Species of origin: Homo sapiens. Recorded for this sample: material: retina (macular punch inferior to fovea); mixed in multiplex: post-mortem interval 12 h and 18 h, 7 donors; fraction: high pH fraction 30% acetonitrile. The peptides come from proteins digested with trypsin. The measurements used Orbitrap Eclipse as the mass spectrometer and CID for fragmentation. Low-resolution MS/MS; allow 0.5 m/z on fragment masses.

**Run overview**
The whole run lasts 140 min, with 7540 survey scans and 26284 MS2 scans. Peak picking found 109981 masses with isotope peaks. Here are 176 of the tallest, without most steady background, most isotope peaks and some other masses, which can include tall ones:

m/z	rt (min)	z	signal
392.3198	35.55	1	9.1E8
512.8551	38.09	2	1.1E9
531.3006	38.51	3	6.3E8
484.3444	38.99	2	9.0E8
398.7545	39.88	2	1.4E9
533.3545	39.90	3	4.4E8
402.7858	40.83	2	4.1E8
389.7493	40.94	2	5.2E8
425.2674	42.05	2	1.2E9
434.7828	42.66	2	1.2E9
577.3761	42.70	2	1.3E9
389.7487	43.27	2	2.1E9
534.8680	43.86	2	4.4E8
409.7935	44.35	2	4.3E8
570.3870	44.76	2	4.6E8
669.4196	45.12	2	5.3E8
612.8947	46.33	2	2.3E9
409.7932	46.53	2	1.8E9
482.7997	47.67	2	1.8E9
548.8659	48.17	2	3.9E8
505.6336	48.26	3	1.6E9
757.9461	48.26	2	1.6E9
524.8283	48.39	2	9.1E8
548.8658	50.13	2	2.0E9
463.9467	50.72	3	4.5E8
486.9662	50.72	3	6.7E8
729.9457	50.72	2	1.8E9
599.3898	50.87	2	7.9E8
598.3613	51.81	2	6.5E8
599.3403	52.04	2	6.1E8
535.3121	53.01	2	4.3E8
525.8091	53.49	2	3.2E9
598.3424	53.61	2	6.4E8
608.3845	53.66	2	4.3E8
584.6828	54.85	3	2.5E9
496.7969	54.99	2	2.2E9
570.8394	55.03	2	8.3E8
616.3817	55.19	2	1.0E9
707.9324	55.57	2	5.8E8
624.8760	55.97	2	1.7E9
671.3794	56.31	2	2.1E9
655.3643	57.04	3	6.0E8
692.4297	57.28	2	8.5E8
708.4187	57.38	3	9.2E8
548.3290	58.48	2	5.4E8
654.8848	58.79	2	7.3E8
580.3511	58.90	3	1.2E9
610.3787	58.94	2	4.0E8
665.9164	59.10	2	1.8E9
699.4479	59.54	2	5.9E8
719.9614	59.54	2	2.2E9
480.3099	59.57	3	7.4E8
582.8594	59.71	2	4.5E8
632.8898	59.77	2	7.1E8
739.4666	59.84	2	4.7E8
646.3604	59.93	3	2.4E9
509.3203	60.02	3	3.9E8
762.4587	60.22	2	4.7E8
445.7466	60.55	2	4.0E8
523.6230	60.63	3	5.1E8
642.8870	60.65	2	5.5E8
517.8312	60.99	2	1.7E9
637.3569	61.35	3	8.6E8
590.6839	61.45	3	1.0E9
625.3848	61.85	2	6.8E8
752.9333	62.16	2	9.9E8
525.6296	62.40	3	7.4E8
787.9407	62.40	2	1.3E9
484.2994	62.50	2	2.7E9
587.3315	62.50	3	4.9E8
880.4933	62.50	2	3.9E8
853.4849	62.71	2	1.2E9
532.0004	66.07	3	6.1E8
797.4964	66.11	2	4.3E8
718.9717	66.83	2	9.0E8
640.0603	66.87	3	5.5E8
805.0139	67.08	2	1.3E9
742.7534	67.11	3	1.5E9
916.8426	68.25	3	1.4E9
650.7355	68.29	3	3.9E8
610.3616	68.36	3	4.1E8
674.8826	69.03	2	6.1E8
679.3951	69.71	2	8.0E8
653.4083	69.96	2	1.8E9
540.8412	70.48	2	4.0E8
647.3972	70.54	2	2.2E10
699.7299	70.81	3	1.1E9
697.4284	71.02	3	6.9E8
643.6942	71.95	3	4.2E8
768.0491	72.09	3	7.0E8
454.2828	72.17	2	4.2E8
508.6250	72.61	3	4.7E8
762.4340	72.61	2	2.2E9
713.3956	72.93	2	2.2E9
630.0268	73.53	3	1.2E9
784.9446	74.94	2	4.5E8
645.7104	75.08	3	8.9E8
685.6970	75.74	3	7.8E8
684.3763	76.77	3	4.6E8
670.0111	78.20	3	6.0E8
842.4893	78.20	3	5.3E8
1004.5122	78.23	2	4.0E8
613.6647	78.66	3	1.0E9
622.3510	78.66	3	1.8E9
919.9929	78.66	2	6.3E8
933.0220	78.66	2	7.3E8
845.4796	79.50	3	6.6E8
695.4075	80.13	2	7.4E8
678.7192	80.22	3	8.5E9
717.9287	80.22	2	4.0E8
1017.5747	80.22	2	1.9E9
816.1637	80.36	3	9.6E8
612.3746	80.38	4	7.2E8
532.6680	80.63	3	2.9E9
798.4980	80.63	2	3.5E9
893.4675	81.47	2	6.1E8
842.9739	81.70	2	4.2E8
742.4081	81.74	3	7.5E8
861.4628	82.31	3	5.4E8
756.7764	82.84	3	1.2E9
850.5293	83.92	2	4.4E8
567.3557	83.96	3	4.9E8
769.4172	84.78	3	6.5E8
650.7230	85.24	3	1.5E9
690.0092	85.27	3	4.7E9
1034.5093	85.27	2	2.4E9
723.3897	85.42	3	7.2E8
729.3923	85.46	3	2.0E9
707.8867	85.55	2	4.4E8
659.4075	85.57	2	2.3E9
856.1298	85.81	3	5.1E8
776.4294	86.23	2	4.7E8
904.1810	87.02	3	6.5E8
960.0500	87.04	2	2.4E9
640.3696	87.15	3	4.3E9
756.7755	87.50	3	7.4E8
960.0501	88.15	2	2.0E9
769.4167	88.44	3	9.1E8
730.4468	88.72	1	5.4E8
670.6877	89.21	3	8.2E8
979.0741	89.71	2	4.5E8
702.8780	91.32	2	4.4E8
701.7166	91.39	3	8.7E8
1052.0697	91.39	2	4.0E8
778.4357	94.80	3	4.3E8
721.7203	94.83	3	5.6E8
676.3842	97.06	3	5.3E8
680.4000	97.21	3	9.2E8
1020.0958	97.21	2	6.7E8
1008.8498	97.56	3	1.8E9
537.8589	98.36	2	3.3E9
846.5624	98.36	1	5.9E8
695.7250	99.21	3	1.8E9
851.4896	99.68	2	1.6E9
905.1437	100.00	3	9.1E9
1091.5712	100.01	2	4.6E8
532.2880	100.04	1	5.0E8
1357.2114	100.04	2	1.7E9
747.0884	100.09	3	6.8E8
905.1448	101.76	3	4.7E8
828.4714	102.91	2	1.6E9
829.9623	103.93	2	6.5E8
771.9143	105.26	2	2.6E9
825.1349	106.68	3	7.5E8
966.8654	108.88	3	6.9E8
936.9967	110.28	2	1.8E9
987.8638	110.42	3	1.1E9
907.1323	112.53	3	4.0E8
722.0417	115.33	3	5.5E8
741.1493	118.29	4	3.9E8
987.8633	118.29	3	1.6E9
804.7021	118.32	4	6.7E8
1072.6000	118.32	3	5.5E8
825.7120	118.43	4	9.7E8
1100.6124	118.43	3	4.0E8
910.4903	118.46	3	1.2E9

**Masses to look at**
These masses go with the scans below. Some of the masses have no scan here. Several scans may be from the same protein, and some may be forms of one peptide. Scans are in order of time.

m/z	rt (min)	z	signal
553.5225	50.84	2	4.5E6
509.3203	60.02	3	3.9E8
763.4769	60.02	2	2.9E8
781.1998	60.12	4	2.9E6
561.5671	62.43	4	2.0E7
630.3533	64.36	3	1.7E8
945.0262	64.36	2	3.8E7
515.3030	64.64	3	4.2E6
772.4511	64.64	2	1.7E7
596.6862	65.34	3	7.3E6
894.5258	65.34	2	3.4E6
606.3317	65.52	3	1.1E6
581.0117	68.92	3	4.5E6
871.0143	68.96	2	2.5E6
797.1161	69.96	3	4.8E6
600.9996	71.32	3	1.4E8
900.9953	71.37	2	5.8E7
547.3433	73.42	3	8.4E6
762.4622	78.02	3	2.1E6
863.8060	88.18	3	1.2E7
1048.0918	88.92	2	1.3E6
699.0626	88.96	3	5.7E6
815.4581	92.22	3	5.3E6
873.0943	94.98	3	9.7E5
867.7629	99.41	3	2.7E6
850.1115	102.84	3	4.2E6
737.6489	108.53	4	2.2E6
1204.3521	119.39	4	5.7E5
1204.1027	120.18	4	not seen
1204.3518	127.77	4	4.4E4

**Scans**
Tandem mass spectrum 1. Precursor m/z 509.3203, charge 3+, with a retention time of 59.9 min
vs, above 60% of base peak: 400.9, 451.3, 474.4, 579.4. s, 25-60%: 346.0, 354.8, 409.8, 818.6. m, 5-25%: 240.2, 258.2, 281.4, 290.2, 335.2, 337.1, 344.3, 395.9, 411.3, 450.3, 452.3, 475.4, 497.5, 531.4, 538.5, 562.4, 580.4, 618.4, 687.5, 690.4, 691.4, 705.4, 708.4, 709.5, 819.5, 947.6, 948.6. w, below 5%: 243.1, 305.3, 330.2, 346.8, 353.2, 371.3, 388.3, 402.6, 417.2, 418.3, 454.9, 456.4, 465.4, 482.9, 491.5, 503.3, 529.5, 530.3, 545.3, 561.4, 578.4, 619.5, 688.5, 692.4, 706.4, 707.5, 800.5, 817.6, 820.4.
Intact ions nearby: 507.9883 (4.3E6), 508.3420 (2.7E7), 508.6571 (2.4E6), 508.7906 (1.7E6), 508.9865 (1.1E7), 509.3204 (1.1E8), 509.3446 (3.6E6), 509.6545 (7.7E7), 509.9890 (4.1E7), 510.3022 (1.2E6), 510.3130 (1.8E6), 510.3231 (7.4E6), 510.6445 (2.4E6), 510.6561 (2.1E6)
Sequence: [TMTpro]-IISSIEQK[TMTpro] - secure, 99%
Protein: 14-3-3 protein epsilon (YWHAE, P62258)
Interpreted peaks:
451.3	y1
579.4	y2
290.2	y2(2+)
708.4	y3
354.8	y3(2+)
411.3	y4(2+)
454.9	y5(2+)
418.3	b1
531.4	b2
618.4	b3
705.4	b4
353.2	b4(2+)
818.6	b5
409.8	b5(2+)
947.6	b6
474.4	b6(2+)
538.5	b7(2+)
561.4	y2-18
562.4	y2-17
690.4	y3-18
691.4	y3-17
687.5	b4-18
800.5	b5-18
400.9	b5-18(2+)
452.3	y1+i
580.4	y2+i
619.5	b3+i
688.5	b4-18+i
692.4	y3-17+i
706.4	b4+i
709.5	y3+i
819.5	b5+i
948.6	b6+i

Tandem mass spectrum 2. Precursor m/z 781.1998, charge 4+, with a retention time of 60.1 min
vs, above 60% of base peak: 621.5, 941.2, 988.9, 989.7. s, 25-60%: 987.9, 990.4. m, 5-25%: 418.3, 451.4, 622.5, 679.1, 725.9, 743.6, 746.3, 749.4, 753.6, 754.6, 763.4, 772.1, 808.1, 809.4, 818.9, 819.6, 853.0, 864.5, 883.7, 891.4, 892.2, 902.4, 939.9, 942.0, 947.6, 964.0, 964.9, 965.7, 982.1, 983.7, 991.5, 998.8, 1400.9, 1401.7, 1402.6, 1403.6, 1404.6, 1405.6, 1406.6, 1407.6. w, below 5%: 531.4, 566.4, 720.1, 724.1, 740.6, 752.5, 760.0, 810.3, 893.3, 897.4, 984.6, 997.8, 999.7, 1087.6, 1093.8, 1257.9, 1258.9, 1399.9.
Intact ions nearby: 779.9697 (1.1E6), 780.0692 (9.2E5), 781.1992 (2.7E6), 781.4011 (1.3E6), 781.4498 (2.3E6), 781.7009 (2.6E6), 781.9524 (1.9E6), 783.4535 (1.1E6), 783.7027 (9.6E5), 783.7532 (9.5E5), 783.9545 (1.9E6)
Against scan 1, the neutral mass is about 1595.83 Da heavier. Shared peaks include that scan's b1, b2, b6 and y1.
Sequence: [TMTpro]-IISSIEQK[TMTpro]EEN[Deamidated]K[TMTpro]GGEDK[TMTpro] - secure, 99%
Protein: 14-3-3 protein epsilon (YWHAE, P62258)
Interpreted peaks:
451.4	y1
566.4	y2
752.5	y4
809.4	y5
621.5	y6(2+)
679.1	y7(2+)
743.6	y8(2+)
808.1	y9(2+)
725.9	y11(3+)
902.4	y16(3+)
418.3	b1
531.4	b2
947.6	b6
754.6	b8(2+)
818.9	b9(2+)
883.7	b10(2+)
941.2	b11(2+)
772.1	b12(3+)
891.4	b16(3+)
810.3	y5+i

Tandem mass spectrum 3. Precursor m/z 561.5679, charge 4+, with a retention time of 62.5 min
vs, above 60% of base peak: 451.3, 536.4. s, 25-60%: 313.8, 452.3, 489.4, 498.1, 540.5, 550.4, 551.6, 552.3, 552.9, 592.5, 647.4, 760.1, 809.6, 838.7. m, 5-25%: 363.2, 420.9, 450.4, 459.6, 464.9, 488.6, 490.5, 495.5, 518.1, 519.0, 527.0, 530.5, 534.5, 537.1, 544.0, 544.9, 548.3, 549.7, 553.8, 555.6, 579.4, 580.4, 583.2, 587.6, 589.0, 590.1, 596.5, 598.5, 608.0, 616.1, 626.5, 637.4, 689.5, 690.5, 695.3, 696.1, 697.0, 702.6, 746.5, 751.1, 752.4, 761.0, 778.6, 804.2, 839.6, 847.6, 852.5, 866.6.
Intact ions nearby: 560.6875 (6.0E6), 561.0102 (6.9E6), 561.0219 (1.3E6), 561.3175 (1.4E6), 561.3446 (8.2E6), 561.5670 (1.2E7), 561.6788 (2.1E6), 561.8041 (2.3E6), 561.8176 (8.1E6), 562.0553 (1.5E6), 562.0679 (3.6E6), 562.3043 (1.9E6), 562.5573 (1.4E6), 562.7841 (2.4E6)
Sequence: [TMTpro]-ALHVDITHWNDSVK[TMTpro] - secure, 99%
Protein: Dihydropyrimidinase-related protein 3 (DPYSL3, Q14195)
Interpreted peaks:
451.3	y1
550.4	y2
637.4	y3
752.4	y4
866.6	y5
527.0	y6(2+)
702.6	y9(2+)
760.1	y10(2+)
809.6	y11(2+)
489.4	b2
626.5	b3
313.8	b3(2+)
363.2	b4(2+)
420.9	b5(2+)
596.5	b8(2+)
689.5	b9(2+)
746.5	b10(2+)
498.1	b10(3+)
804.2	b11(2+)
536.4	b11(3+)
847.6	b12(2+)
519.0	b7-18(2+)
838.7	b12-18(2+)
598.5	a3 or b13(3+)
452.3	y1+i
490.5	b2+i

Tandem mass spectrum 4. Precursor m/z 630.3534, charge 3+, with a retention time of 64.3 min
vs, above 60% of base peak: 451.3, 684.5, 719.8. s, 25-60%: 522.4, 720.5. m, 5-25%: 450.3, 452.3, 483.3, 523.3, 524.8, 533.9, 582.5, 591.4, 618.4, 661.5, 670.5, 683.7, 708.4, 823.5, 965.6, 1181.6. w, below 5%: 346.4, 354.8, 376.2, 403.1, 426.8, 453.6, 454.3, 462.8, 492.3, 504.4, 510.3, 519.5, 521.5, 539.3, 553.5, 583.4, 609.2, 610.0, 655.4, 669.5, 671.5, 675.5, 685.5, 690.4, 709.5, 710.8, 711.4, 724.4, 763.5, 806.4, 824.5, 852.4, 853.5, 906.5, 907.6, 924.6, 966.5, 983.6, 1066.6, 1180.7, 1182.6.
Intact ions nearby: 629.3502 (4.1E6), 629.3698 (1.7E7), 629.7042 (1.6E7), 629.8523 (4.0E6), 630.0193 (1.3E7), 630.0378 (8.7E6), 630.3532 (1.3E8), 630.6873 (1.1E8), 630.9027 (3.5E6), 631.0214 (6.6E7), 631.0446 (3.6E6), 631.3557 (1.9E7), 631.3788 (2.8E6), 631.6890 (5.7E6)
Sequence: [TMTpro]-AYGQQLTDWAK[TMTpro] - secure, 99%
Protein: Protein kinase C and casein kinase substrate in neurons protein 1 (PACSIN1, Q9BY11)
Interpreted peaks:
451.3	y1
522.4	y2
708.4	y3
354.8	y3(2+)
823.5	y4
924.6	y5
462.8	y5(2+)
519.5	y6(2+)
376.2	b1
724.4	b4
852.4	b5
426.8	b5(2+)
965.6	b6
483.3	b6(2+)
1066.6	b7
533.9	b7(2+)
1181.6	b8
591.4	b8(2+)
684.5	b9(2+)
719.8	b10(2+)
524.8	b7-18(2+)
582.5	b8-18(2+)
675.5	b9-18(2+)
452.3	y1+i
523.3	y2+i
709.5	y3+i
824.5	y4+i
853.5	b5+i
966.5	b6+i
1182.6	b8+i

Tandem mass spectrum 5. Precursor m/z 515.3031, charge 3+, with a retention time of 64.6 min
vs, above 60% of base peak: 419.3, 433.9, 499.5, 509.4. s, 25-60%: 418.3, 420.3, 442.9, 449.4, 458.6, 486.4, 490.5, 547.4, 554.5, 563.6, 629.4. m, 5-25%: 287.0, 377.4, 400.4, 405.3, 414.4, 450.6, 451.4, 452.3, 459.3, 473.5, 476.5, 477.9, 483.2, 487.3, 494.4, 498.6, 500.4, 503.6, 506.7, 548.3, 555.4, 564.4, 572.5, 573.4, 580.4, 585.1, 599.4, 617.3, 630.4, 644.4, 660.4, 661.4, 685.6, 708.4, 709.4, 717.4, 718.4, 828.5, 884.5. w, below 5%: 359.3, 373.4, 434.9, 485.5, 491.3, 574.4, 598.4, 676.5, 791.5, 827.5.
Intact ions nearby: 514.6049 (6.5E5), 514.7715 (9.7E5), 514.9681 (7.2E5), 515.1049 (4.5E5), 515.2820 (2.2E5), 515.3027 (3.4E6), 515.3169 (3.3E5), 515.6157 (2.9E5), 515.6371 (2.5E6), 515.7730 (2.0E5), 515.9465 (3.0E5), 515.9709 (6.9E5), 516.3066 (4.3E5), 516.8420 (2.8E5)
Sequence: [TMTpro]-LPGGPTGLQPFR - secure, 99%
Protein: Kelch repeat and BTB domain-containing protein 11 (KBTBD11, O94819)
Interpreted peaks:
419.3	y3
547.4	y4
660.4	y5
717.4	y6
359.3	y6(2+)
458.6	y8(2+)
418.3	b1
572.5	b3
629.4	b4
827.5	b6
414.4	b6(2+)
884.5	b7
442.9	b7(2+)
499.5	b8(2+)
563.6	b9(2+)
685.6	b11(2+)
405.3	b6-18(2+)
433.9	b7-18(2+)
490.5	b8-18(2+)
554.5	b9-18(2+)
676.5	b11-18(2+)
509.4	parent-18(3+)
420.3	y3+i
548.3	y4+i
630.4	b4+i
661.4	y5+i
718.4	y6+i

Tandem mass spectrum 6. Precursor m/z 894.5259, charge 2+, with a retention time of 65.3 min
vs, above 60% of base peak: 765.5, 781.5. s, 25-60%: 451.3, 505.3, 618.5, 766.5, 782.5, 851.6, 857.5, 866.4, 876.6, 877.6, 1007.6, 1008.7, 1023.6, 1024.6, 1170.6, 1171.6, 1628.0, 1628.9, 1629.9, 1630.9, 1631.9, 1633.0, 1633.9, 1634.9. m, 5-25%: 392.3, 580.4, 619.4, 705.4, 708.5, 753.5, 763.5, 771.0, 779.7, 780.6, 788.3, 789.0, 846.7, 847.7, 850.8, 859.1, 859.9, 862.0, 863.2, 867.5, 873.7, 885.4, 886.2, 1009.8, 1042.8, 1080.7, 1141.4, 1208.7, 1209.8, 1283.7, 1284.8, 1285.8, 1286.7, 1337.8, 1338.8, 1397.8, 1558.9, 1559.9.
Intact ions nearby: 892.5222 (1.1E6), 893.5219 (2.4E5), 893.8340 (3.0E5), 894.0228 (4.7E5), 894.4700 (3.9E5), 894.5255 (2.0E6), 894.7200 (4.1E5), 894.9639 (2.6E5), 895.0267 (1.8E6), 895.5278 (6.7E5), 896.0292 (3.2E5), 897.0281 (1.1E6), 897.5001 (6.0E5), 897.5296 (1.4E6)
Sequence: [TMTpro]-SLLYLEGQEK[TMTpro] - secure, 99%
Protein: Collagen alpha-4(IV) chain (COL4A4, P53420)
Interpreted peaks:
451.3	y1
580.4	y2
708.5	y3
765.5	y4
1007.6	y6
1170.6	y7
1283.7	y8
392.3	b1
505.3	b2
618.5	b3
781.5	b4
1023.6	b6
1080.7	b7
1208.7	b8
1337.8	b9
763.5	b4-18
876.6	b5-18
753.5	a4
885.4	parent-18(2+)
619.4	b3+i
766.5	y4+i
782.5	b4+i
1008.7	y6+i
1024.6	b6+i
1171.6	y7+i
1209.8	b8+i
1284.8	y8+i

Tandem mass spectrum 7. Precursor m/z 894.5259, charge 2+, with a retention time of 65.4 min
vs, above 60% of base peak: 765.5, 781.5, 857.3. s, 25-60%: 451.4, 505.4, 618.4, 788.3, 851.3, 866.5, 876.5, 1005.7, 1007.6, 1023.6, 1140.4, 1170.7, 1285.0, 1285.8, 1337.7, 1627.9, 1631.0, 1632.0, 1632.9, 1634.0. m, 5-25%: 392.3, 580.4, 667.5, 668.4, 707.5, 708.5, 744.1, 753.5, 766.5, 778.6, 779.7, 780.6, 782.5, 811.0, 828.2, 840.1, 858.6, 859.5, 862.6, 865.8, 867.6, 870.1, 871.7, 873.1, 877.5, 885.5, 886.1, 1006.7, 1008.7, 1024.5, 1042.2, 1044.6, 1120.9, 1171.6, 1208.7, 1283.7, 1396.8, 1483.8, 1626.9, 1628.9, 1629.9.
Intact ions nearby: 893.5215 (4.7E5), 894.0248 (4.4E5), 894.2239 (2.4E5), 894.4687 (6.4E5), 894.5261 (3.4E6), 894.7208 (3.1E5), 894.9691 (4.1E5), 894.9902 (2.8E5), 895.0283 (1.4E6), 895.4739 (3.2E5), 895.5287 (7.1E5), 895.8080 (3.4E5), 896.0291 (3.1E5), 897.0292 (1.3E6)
Same precursor as scan 6 and at about the same time. Recurring here: that scan's b8, b9, y1, y2, y4, y6, y7 and y8.
Sequence: [TMTpro]-SLLYLEGQEK[TMTpro] - secure, 99%
Protein: Collagen alpha-4(IV) chain (COL4A4, P53420)
Interpreted peaks:
451.4	y1
580.4	y2
765.5	y4
1007.6	y6
1170.7	y7
1283.7	y8
1396.8	y9
392.3	b1
505.4	b2
618.4	b3
781.5	b4
1023.6	b6
1208.7	b8
1337.7	b9
753.5	a4
876.5	b5-18 or y5-18
885.5	parent-18(2+)
766.5	y4+i
782.5	b4+i
1008.7	y6+i
1024.5	b6+i
1171.6	y7+i

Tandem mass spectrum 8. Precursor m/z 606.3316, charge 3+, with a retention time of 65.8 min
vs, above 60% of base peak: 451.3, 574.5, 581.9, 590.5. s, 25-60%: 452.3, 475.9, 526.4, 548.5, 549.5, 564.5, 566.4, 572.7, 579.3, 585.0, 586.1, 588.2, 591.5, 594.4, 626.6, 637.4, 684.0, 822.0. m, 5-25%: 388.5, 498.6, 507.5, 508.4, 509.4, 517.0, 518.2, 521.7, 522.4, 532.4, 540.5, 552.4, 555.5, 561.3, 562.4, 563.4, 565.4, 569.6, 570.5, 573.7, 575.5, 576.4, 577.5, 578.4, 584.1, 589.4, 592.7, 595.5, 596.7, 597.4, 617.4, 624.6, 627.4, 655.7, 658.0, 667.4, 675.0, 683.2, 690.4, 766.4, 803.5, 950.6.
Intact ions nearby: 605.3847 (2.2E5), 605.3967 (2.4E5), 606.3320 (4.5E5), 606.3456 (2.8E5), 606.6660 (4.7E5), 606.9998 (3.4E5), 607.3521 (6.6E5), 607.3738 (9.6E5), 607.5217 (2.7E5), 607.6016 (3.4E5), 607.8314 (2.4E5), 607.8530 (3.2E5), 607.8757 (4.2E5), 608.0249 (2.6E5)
Sequence: [TMTpro]-AWGAIM[Oxidation]TEADK[TMTpro] - secure, 99%
Protein: Protein kinase C and casein kinase substrate in neurons protein 1 (PACSIN1, Q9BY11)
Interpreted peaks:
451.3	y1
566.4	y2
637.4	y3
766.4	y4
564.5	y7(2+)
690.4	b4
803.5	b5
950.6	b6
475.9	b6(2+)
526.4	b7(2+)
626.6	b9(2+)
684.0	b10(2+)
581.9	b8-18(2+)
452.3	y1+i

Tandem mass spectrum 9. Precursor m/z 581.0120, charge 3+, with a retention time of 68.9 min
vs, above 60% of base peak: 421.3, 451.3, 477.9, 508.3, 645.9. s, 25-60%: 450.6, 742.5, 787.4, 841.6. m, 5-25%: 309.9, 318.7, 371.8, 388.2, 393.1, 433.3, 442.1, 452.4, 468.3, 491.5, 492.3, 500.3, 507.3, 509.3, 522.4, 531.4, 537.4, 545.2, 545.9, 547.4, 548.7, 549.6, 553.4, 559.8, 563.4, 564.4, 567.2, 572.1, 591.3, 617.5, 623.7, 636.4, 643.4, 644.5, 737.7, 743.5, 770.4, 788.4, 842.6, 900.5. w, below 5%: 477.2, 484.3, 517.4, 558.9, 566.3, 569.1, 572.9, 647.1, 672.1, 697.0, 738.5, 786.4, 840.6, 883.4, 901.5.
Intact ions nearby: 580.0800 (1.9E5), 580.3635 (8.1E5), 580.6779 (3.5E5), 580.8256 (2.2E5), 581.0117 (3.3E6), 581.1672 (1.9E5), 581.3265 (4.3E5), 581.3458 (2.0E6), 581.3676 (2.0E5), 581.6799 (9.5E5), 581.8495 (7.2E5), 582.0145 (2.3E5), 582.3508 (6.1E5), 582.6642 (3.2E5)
Sequence: [TMTpro]-GAPLVVIC[Trioxidation]QGK[TMTpro] - probable, 90%
Protein: Dihydropyrimidinase-related protein 3 (DPYSL3, Q14195)
Interpreted peaks:
451.3	y1
508.3	y2
636.4	y3
318.7	y3(2+)
787.4	y4
900.5	y5
500.3	y6(2+)
433.3	b2
643.4	b4
742.5	b5
371.8	b5(2+)
841.6	b6
421.3	b6(2+)
477.9	b7(2+)
553.4	b8(2+)
617.5	b9(2+)
645.9	b10(2+)
770.4	y4-17
452.4	y1+i
509.3	y2+i
644.5	b4+i
743.5	b5+i
788.4	y4+i
842.6	b6+i
901.5	y5+i

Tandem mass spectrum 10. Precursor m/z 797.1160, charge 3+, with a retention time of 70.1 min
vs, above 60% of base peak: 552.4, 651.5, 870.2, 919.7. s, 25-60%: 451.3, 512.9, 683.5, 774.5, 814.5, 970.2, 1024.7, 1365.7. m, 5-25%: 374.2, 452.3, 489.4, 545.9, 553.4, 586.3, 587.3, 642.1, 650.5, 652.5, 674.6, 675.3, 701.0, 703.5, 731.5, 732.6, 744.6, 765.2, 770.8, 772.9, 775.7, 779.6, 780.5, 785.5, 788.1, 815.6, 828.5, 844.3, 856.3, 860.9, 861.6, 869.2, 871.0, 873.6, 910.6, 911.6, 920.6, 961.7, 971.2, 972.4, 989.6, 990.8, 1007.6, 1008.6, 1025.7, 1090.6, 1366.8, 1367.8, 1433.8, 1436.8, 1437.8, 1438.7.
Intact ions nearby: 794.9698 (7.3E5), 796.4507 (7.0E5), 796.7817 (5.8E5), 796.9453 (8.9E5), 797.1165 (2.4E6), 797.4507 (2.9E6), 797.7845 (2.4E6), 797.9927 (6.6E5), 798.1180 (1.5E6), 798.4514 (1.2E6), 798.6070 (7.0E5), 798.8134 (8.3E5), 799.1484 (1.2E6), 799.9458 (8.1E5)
Sequence: [TMTpro]-AITIASQTN[Deamidated]C[Carbamidomethyl]PLYVTK[TMTpro] - secure, 99%
Protein: Dihydropyrimidinase-related protein 3 (DPYSL3, Q14195)
Interpreted peaks:
451.3	y1
552.4	y2
651.5	y3
814.5	y4
1024.7	y6
512.9	y6(2+)
650.5	y8(2+)
701.0	y9(2+)
765.2	y10(2+)
844.3	y12(2+)
1007.6	y15(2+)
489.4	b2
703.5	b4
774.5	b5
861.6	b6
989.6	b7
1090.6	b8
545.9	b8(2+)
1365.7	b10
683.5	b10(2+)
870.2	b13(2+)
919.7	b14(2+)
970.2	b15(2+)
674.6	b10-18(2+)
779.6	b12-18(2+)
910.6	y5-17 or b14-18(2+)
452.3	y1+i
553.4	y2+i
652.5	y3+i
815.6	y4+i
990.8	b7+i
1025.7	y6+i
1366.8	b10+i

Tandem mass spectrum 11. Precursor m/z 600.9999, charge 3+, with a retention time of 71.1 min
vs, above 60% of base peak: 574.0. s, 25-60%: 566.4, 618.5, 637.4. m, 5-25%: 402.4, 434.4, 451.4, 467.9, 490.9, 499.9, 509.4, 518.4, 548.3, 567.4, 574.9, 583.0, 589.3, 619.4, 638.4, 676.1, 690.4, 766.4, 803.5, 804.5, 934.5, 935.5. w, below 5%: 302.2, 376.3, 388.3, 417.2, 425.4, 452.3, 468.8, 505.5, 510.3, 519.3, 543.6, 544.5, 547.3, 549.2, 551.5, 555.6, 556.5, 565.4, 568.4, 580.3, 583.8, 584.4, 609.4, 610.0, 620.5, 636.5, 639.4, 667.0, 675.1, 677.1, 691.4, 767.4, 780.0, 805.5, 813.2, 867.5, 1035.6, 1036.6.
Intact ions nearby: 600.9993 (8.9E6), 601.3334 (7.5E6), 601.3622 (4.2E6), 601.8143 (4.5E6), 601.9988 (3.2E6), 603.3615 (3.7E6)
Against scan 8, the neutral mass is about 16.00 Da lighter. Shared peaks include scan 8's b4, b5, y1, y2, y3 and y4. Shifted by that mass, divided by the ion's charge: scan 8's b6 to 934.5, b6(2+) to 467.9, b7(2+) to 518.4, b9(2+) to 618.5, b10(2+) to 676.1.
Sequence: [TMTpro]-AWGAIMTEADK[TMTpro] - secure, 99%
Protein: Protein kinase C and casein kinase substrate in neurons protein 1 (PACSIN1, Q9BY11)
Interpreted peaks:
451.4	y1
566.4	y2
637.4	y3
766.4	y4
867.5	y5
499.9	y6(2+)
690.4	b4
803.5	b5
402.4	b5(2+)
934.5	b6
467.9	b6(2+)
1035.6	b7
518.4	b7(2+)
618.5	b9(2+)
676.1	b10(2+)
509.4	b7-18(2+)
574.0	b8-18(2+)
609.4	b9-18(2+)
583.0	b8(2+) or y8-18(2+)
452.3	y1+i
567.4	y2+i
638.4	y3+i
691.4	b4+i
767.4	y4+i
804.5	b5+i
935.5	b6+i
1036.6	b7+i

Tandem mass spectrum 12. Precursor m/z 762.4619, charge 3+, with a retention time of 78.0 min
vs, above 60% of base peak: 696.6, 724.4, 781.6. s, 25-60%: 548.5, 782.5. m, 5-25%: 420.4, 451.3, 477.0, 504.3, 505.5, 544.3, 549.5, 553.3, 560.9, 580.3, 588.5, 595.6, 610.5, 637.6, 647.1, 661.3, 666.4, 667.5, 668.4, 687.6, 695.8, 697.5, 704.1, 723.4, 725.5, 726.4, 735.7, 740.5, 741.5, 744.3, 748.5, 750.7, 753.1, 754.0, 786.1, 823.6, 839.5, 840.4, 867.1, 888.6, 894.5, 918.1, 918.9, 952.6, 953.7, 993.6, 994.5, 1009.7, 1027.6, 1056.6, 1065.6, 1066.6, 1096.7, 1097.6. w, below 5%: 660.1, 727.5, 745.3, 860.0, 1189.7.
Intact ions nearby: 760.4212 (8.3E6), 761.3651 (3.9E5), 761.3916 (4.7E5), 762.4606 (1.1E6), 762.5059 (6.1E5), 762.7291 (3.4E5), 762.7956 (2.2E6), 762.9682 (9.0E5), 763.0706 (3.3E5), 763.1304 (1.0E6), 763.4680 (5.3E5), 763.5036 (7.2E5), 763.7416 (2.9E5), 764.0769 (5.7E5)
Sequence: [TMTpro]-APAPVVLGSPVVLGPPVGQAR - secure, 99%
Protein: Zinc finger protein 574 (ZNF574, Q6ZN55)
Interpreted peaks:
724.4	y7
894.5	y9
993.6	y10
1189.7	y12
595.6	y12(2+)
544.3	b3
740.5	b5
839.5	b6
952.6	b7
1009.7	b8
505.5	b8(2+)
1096.7	b9
647.1	b11(2+)
696.6	b12(2+)
753.1	b13(2+)
687.6	b12-18(2+)
781.6	b14(2+) or y8
725.5	y7+i
840.4	b6+i
953.7	b7+i
1097.6	b9+i

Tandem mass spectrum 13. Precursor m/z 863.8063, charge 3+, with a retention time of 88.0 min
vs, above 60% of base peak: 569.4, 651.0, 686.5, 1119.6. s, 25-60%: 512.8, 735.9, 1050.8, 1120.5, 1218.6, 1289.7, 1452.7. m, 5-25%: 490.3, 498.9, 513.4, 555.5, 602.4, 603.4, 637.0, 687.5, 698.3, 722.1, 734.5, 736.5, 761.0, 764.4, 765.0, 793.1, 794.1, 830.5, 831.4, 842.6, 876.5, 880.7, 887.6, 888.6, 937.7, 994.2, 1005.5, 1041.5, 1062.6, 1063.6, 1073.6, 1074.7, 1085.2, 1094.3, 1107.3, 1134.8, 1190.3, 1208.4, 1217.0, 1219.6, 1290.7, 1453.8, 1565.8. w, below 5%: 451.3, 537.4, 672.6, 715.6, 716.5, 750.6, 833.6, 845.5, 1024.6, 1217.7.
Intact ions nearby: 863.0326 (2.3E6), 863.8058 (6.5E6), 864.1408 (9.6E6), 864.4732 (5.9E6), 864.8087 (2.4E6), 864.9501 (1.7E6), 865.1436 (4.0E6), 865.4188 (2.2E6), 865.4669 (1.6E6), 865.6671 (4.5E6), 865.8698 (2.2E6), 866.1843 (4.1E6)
Sequence: [TMTpro]-LLALDGHLYAVGGEC[Carbamidomethyl]LLSVER - secure, 99%
Protein: Kelch repeat and BTB domain-containing protein 11 (KBTBD11, O94819)
Interpreted peaks:
490.3	y4
603.4	y5
716.5	y6
876.5	y7
1005.5	y8
1062.6	y9
1119.6	y10
1218.6	y11
1289.7	y12
1452.7	y13
1565.8	y14
880.7	y16(2+)
602.4	b3
715.6	b4
830.5	b5
887.6	b6
1024.6	b7
512.8	b7(2+)
569.4	b8(2+)
651.0	b9(2+)
686.5	b10(2+)
735.9	b11(2+)
764.4	b12(2+)
793.1	b13(2+)
937.7	b15(2+)
994.2	b16(2+)
1050.8	b17(2+)
1094.3	b18(2+)
1208.4	b20(2+)
513.4	b2-18
1085.2	b18-18(2+)
1134.8	b19-18(2+)
831.4	b5+i
888.6	b6+i
1063.6	y9+i
1120.5	y10+i
1219.6	y11+i
1290.7	y12+i
1453.8	y13+i

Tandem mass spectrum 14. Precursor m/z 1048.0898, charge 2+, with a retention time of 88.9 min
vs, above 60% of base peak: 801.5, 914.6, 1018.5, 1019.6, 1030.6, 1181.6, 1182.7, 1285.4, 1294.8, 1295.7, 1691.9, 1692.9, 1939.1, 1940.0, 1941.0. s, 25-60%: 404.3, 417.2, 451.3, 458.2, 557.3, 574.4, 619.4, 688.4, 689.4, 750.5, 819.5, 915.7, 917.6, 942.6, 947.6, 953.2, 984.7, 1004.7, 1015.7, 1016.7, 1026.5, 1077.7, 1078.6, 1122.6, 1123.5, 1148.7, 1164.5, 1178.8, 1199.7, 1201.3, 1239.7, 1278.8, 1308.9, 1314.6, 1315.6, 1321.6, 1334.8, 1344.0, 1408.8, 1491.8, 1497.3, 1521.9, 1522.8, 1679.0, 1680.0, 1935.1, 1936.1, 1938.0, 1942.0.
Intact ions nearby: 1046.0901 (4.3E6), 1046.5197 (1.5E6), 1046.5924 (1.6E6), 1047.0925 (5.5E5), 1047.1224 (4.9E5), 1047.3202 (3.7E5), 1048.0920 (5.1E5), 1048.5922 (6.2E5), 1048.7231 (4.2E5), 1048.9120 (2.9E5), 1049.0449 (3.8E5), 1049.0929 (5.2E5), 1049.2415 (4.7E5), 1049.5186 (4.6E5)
Sequence: [TMTpro]-VGLNLLYAQTVSDIER - secure, 99%
Protein: Sorting nexin-17 (SNX17, Q15036)
Interpreted peaks:
417.2	y3
619.4	y5
819.5	y7
947.6	y8
1018.5	y9
1181.6	y10
1294.8	y11
1521.9	y13
1691.9	y15
404.3	b1
574.4	b3
688.4	b4
801.5	b5
914.6	b6
1077.7	b7
1148.7	b8
1679.0	b13
915.7	b6+i
1019.6	y9+i
1182.7	y10+i
1295.7	y11+i
1692.9	y15+i

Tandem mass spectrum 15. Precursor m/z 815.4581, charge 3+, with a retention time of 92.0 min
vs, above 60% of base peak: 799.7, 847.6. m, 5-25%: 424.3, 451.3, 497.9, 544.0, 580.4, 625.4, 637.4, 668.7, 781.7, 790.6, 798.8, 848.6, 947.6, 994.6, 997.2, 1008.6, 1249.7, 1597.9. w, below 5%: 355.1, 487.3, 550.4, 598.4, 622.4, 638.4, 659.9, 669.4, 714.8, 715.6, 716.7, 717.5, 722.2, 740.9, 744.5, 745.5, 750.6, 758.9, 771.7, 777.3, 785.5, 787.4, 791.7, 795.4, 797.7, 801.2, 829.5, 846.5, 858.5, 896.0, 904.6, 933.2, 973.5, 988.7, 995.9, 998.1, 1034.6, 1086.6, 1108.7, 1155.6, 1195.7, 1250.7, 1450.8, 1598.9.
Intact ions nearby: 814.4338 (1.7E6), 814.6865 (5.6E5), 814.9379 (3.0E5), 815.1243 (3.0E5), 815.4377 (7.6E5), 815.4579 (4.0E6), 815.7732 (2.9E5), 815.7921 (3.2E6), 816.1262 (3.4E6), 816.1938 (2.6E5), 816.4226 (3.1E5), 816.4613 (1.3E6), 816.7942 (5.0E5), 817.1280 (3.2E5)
Sequence: [TMTpro]-TPEIIDLYSNFPIGEK[TMTpro] - secure, 99%
Protein: Cyclin-G-associated kinase (GAK, O14976)
Interpreted peaks:
451.3	y1
580.4	y2
637.4	y3
750.6	y4
847.6	y5
424.3	y5(2+)
994.6	y6
497.9	y6(2+)
1108.7	y7
1195.7	y8
598.4	y8(2+)
745.5	b4
858.5	b5
973.5	b6
1086.6	b7
544.0	b7(2+)
1249.7	b8
625.4	b8(2+)
1450.8	b10
1597.9	b11
799.7	b11(2+)
904.6	b13(2+)
933.2	b14(2+)
997.2	b15(2+)
829.5	y5-18
659.9	b9-18(2+)
638.4	y3+i
848.6	y5+i
1250.7	b8+i
1598.9	b11+i

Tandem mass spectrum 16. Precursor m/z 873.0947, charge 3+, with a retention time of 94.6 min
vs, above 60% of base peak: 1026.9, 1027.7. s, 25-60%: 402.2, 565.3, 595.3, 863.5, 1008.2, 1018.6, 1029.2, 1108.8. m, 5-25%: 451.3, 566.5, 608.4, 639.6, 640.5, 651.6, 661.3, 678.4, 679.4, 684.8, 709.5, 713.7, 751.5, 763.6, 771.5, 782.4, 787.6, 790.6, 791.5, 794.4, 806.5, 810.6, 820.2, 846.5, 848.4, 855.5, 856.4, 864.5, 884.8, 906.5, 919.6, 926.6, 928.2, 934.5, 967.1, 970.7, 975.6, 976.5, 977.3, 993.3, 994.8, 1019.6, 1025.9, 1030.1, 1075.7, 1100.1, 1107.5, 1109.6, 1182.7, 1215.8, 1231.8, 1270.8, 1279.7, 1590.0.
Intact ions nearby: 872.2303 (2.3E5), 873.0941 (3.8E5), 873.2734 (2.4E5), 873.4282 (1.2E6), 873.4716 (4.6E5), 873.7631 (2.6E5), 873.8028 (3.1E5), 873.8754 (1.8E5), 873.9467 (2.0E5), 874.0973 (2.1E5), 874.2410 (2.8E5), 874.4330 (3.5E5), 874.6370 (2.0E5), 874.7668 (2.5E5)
Sequence: [TMTpro]-QDGNEAVGGFFSQIGQLYM[Oxidation]VH - secure, 99%
Protein: Protein NipSnap homolog 2 (NIPSNAP2, O75323)
Interpreted peaks:
402.2	y3
565.3	y4
678.4	y5
806.5	y6
863.5	y7
976.5	y8
848.4	b5
919.6	b6
1018.6	b7
1075.7	b8
1279.7	b10
640.5	b10(2+)
906.5	b15(2+)
970.7	b16(2+)
1026.9	b17(2+)
1108.8	b18(2+)
1231.8	b20(2+)
679.4	y5+i
864.5	y7+i
977.3	y8+i
1019.6	b7+i

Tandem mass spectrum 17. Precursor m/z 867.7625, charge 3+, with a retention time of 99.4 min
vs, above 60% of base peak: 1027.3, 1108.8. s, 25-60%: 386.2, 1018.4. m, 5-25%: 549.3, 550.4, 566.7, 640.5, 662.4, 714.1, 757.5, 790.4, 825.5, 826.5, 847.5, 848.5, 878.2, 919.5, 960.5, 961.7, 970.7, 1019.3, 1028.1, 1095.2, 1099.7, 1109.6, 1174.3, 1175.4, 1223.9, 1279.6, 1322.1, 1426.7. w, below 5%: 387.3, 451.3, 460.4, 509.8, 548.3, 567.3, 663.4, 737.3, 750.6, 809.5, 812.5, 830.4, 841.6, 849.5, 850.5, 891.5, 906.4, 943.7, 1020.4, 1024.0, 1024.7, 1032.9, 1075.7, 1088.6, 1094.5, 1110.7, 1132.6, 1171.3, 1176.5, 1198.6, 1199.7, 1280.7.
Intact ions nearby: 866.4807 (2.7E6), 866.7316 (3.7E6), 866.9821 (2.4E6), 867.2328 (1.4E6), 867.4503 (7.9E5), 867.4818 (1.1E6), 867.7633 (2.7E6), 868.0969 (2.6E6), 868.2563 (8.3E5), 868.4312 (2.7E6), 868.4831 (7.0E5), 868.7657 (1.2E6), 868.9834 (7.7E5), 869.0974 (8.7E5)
Compared with scan 16, the neutral mass is about 16.00 Da lighter. Shared peaks include scan 16's b6, b7, b10, b10(2+), b16(2+), b17(2+) and b18(2+). Moved by the same mass, divided by the ion's charge: scan 16's b20(2+) to 1223.9, y3 to 386.2, y4 to 549.3, y5 to 662.4, y6 to 790.4.
Sequence: [TMTpro]-QDGNEAVGGFFSQIGQLYMVH - secure, 99%
Protein: Protein NipSnap homolog 2 (NIPSNAP2, O75323)
Interpreted peaks:
386.2	y3
549.3	y4
662.4	y5
790.4	y6
847.5	y7
960.5	y8
1088.6	y9
548.3	b2
919.5	b6
1018.4	b7
1132.6	b9
1279.6	b10
640.5	b10(2+)
1426.7	b11
714.1	b11(2+)
757.5	b12(2+)
878.2	b14(2+)
970.7	b16(2+)
1027.3	b17(2+)
1108.8	b18(2+)
1174.3	b19(2+)
1223.9	b20(2+)
812.5	b13-18(2+)
891.5	a6
387.3	y3+i
550.4	y4+i
663.4	y5+i
961.7	y8+i
1019.3	b7+i
1280.7	b10+i

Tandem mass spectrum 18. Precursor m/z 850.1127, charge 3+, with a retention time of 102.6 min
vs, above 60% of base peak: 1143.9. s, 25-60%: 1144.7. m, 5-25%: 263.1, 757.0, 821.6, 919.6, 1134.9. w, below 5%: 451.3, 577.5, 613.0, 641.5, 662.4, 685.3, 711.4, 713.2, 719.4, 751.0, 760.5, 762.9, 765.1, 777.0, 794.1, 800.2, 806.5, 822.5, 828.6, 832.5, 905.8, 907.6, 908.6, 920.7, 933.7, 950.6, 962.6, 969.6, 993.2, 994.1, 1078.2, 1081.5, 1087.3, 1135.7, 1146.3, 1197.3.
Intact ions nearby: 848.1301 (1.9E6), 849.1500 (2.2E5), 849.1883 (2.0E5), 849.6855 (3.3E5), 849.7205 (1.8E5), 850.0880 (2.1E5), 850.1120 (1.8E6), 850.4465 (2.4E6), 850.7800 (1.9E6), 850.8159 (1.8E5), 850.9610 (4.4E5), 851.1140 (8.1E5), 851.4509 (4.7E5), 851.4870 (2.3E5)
Sequence: [TMTpro]-AHNQDLGLAGSC[Carbamidomethyl]LPVFSTLPF - secure, 99%
Protein: Collagen alpha-4(IV) chain (COL4A4, P53420)
Interpreted peaks:
263.1	y2
613.0	b9(2+)
765.1	b12(2+)
821.6	b13(2+)
919.6	b15(2+)
993.2	b16(2+)
1143.9	b19(2+)
1134.9	b19-18(2+)

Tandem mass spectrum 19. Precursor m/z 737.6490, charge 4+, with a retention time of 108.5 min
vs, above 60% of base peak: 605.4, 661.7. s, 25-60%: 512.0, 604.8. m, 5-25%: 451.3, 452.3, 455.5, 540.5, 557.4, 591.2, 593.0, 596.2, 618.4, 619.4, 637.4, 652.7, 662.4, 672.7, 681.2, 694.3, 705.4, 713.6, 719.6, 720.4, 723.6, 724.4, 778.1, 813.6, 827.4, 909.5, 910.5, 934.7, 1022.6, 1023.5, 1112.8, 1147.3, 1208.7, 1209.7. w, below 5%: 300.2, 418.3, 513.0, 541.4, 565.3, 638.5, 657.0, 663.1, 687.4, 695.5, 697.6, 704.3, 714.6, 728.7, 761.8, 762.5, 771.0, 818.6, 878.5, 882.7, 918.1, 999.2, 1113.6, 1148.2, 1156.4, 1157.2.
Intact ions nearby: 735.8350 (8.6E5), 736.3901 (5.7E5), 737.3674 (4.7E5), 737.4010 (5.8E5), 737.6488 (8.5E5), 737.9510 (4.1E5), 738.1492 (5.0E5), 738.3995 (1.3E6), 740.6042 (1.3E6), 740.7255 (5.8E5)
Sequence: [TMTpro]-LFEYQQAQLEAEIENLSWK[TMTpro] - secure, 99%
Protein: E3 ubiquitin-protein ligase ARIH2 (ARIH2, O95376)
Interpreted peaks:
451.3	y1
637.4	y2
724.4	y3
661.7	y8(2+)
697.6	y9(2+)
761.8	y10(2+)
818.6	y11(2+)
882.7	y12(2+)
918.1	y13(2+)
418.3	b1
565.3	b2
694.3	b3
593.0	b7(2+)
713.6	b9(2+)
778.1	b10(2+)
813.6	b11(2+)
999.2	b14(2+)
1112.8	b16(2+)
452.3	y1+i
638.5	y2+i
695.5	b3+i

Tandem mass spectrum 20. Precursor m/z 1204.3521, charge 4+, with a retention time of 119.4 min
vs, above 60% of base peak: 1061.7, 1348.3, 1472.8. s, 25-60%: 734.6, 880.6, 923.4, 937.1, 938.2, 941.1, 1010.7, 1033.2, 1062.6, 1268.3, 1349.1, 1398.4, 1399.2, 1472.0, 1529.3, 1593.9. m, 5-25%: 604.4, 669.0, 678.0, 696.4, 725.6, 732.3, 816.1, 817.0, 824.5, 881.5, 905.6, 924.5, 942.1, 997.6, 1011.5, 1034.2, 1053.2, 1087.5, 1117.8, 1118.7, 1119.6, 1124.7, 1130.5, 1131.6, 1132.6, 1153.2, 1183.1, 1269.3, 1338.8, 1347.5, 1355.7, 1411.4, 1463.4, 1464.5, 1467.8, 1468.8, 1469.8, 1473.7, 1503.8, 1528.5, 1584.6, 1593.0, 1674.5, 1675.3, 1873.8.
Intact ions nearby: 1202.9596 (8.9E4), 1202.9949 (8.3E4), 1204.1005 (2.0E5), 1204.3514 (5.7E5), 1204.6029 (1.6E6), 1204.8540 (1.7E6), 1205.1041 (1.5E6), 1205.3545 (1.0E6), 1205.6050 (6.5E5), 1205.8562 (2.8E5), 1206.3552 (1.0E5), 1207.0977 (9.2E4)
Sequence: [TMTpro]-DLYQVSNTELYEIFTC[Carbamidomethyl]LGELGAIAQVHAEN[Deamidated]GDIIAQEQTR - favoured, 65% / [TMTpro]-DLYQVSNTELYEIFTC[Carbamidomethyl]LGELGAIAQ[Deamidated]VHAENGDIIAQEQTR - outside chance, 5%
The site of the modification is ambiguous.
Protein: Dihydropyrimidinase-related protein 3 (DPYSL3, Q14195), if the peptide is right
Interpreted peaks, taking the likeliest candidate:
732.3	y6
1130.5	y10
941.1	y17(2+)
997.6	y18(2+)
1033.2	y19(2+)
1061.7	y20(2+)
1398.4	y26(2+)
1472.0	y27(2+)
1528.5	y28(2+)
1593.0	y29(2+)
1674.5	y30(2+)
696.4	b3
824.5	b4
923.4	b5
1124.7	b7
880.6	b12(2+)
937.1	b13(2+)
1411.4	b22(2+)
905.6	b5-18 or y16(2+)
1010.7	b6 or b14(2+)
1347.5	b20(2+) or y25(2+)
1467.8	b10 or b23(2+)
924.5	b5+i

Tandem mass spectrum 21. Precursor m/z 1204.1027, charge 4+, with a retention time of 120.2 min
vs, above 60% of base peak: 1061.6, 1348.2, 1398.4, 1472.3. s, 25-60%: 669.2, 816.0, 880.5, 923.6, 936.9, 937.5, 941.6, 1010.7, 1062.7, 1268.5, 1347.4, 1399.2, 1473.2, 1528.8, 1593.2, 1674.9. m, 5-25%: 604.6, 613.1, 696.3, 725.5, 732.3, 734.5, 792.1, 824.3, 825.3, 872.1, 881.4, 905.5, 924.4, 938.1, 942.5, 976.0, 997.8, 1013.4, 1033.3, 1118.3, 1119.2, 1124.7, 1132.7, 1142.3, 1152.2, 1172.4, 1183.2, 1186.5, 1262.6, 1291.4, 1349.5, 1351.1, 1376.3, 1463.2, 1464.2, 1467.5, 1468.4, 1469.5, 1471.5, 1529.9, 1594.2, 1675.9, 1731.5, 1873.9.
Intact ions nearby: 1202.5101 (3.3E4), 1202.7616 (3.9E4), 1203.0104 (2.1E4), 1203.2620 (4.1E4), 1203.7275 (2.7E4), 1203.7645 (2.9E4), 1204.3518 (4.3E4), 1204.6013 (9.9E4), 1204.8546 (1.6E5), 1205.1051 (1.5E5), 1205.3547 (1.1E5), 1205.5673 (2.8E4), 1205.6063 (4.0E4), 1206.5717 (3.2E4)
Sequence: [TMTpro]-DLYQVSNTELYEIFTC[Carbamidomethyl]LGELGAIAQVHAENGDIIAQEQTR - probable, 90%
Protein: Dihydropyrimidinase-related protein 3 (DPYSL3, Q14195)
Interpreted peaks:
732.3	y6
1471.5	y27(2+)
696.3	b3
824.3	b4
923.6	b5
1010.7	b6
1124.7	b7
880.5	b12(2+)
1347.4	y25(2+) or b20(2+)
924.4	b5+i

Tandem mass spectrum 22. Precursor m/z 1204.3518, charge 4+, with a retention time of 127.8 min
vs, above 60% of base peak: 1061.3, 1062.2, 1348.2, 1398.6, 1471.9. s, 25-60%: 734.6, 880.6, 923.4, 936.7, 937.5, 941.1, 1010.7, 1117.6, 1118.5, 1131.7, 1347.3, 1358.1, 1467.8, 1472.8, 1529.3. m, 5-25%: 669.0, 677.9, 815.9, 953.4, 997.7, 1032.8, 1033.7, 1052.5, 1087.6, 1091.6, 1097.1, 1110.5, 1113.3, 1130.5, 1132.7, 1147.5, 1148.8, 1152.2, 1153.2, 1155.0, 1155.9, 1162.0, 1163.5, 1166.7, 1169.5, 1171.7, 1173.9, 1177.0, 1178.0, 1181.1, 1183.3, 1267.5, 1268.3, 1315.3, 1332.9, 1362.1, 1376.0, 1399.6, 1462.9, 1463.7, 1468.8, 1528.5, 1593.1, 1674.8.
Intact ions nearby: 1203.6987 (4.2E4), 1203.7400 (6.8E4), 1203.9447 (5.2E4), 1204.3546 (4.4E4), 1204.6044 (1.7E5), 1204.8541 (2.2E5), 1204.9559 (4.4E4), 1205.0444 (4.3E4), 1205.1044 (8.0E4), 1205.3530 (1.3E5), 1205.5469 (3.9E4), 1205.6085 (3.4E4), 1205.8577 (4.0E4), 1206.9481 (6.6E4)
Compared with scan 21, the neutral mass is about 1.00 Da heavier. Recurring here: scan 21's b5, b6 and y27(2+).
Sequence: [TMTpro]-DLYQVSNTELYEIFTC[Carbamidomethyl]LGELGAIAQVHAEN[Deamidated]GDIIAQEQTR - favoured, 70%
Protein: Dihydropyrimidinase-related protein 3 (DPYSL3, Q14195), if the peptide is right
Interpreted peaks:
1130.5	y10
941.1	y17(2+)
997.7	y18(2+)
1118.5	y21(2+)
1267.5	y24(2+)
1398.6	y26(2+)
1471.9	y27(2+)
1528.5	y28(2+)
1593.1	y29(2+)
1674.8	y30(2+)
923.4	b5
1010.7	b6
734.6	b10(2+)
1347.3	b20(2+)
1376.0	b21(2+)
1061.3	y20(2+) or b15(2+)
1467.8	b10 or b23(2+)

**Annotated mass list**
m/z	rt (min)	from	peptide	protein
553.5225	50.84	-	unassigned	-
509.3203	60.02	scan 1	[TMTpro]-IISSIEQK[TMTpro]	YWHAE
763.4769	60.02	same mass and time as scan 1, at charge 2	[TMTpro]-IISSIEQK[TMTpro]	YWHAE
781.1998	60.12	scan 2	[TMTpro]-IISSIEQK[TMTpro]EEN[Deamidated]K[TMTpro]GGEDK[TMTpro]	YWHAE
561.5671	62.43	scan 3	[TMTpro]-ALHVDITHWNDSVK[TMTpro]	DPYSL3
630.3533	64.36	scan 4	[TMTpro]-AYGQQLTDWAK[TMTpro]	PACSIN1
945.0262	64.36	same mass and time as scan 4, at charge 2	[TMTpro]-AYGQQLTDWAK[TMTpro]	PACSIN1
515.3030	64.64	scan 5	[TMTpro]-LPGGPTGLQPFR	KBTBD11
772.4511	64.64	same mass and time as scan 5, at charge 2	[TMTpro]-LPGGPTGLQPFR	KBTBD11
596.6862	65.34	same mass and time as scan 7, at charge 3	[TMTpro]-SLLYLEGQEK[TMTpro]	COL4A4
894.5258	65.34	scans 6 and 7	[TMTpro]-SLLYLEGQEK[TMTpro]	COL4A4
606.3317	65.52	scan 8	[TMTpro]-AWGAIM[Oxidation]TEADK[TMTpro]	PACSIN1
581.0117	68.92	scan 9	[TMTpro]-GAPLVVIC[Trioxidation]QGK[TMTpro]	DPYSL3
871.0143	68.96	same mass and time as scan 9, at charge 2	[TMTpro]-GAPLVVIC[Trioxidation]QGK[TMTpro]	DPYSL3
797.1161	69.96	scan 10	[TMTpro]-AITIASQTN[Deamidated]C[Carbamidomethyl]PLYVTK[TMTpro]	DPYSL3
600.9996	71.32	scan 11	[TMTpro]-AWGAIMTEADK[TMTpro]	PACSIN1
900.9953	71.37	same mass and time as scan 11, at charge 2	[TMTpro]-AWGAIMTEADK[TMTpro]	PACSIN1
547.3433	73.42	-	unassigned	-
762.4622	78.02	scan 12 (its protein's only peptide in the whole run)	[TMTpro]-APAPVVLGSPVVLGPPVGQAR	ZNF574 (rests on one peptide)
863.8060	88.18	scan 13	[TMTpro]-LLALDGHLYAVGGEC[Carbamidomethyl]LLSVER	KBTBD11
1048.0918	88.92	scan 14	[TMTpro]-VGLNLLYAQTVSDIER	SNX17
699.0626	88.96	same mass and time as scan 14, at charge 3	[TMTpro]-VGLNLLYAQTVSDIER	SNX17
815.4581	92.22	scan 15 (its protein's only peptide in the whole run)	[TMTpro]-TPEIIDLYSNFPIGEK[TMTpro]	GAK (rests on one peptide)
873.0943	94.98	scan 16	[TMTpro]-QDGNEAVGGFFSQIGQLYM[Oxidation]VH	NIPSNAP2
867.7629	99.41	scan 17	[TMTpro]-QDGNEAVGGFFSQIGQLYMVH	NIPSNAP2
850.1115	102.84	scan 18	[TMTpro]-AHNQDLGLAGSC[Carbamidomethyl]LPVFSTLPF	COL4A4
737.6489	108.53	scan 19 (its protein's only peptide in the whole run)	[TMTpro]-LFEYQQAQLEAEIENLSWK[TMTpro]	ARIH2 (rests on one peptide)
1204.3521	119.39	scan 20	[TMTpro]-DLYQVSNTELYEIFTC[Carbamidomethyl]LGELGAIAQVHAEN[Deamidated]GDIIAQEQTR (uncertain)	DPYSL3, if the peptide is right
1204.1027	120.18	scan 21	[TMTpro]-DLYQVSNTELYEIFTC[Carbamidomethyl]LGELGAIAQVHAENGDIIAQEQTR	DPYSL3
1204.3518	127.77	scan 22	[TMTpro]-DLYQVSNTELYEIFTC[Carbamidomethyl]LGELGAIAQVHAEN[Deamidated]GDIIAQEQTR (uncertain)	DPYSL3, if the peptide is right

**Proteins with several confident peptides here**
- Scans 1 and 2: 2 peptides of 14-3-3 protein epsilon (YWHAE, P62258). These scans cover residues 62-78 of its 255 residues.
- Scans 3, 9, 10 and 21: 4 peptides of Dihydropyrimidinase-related protein 3 (DPYSL3, Q14195). These scans cover residues 136-149, 172-211, 239-254 and 441-451 of its 570 residues. Scans 20 and 22 may belong here too.
- Scans 4, 8 and 11: 2 peptides of Protein kinase C and casein kinase substrate in neurons protein 1 (PACSIN1, Q9BY11). These scans cover residues 55-65 and 83-93 of its 444 residues.
- Scans 5 and 13: 2 peptides of Kelch repeat and BTB domain-containing protein 11 (KBTBD11, O94819). These scans cover residues 407-427 and 543-554 of its 623 residues.
- Scans 6, 7 and 18: 2 peptides of Collagen alpha-4(IV) chain (COL4A4, P53420). These scans cover residues 1492-1522 of its 1690 residues.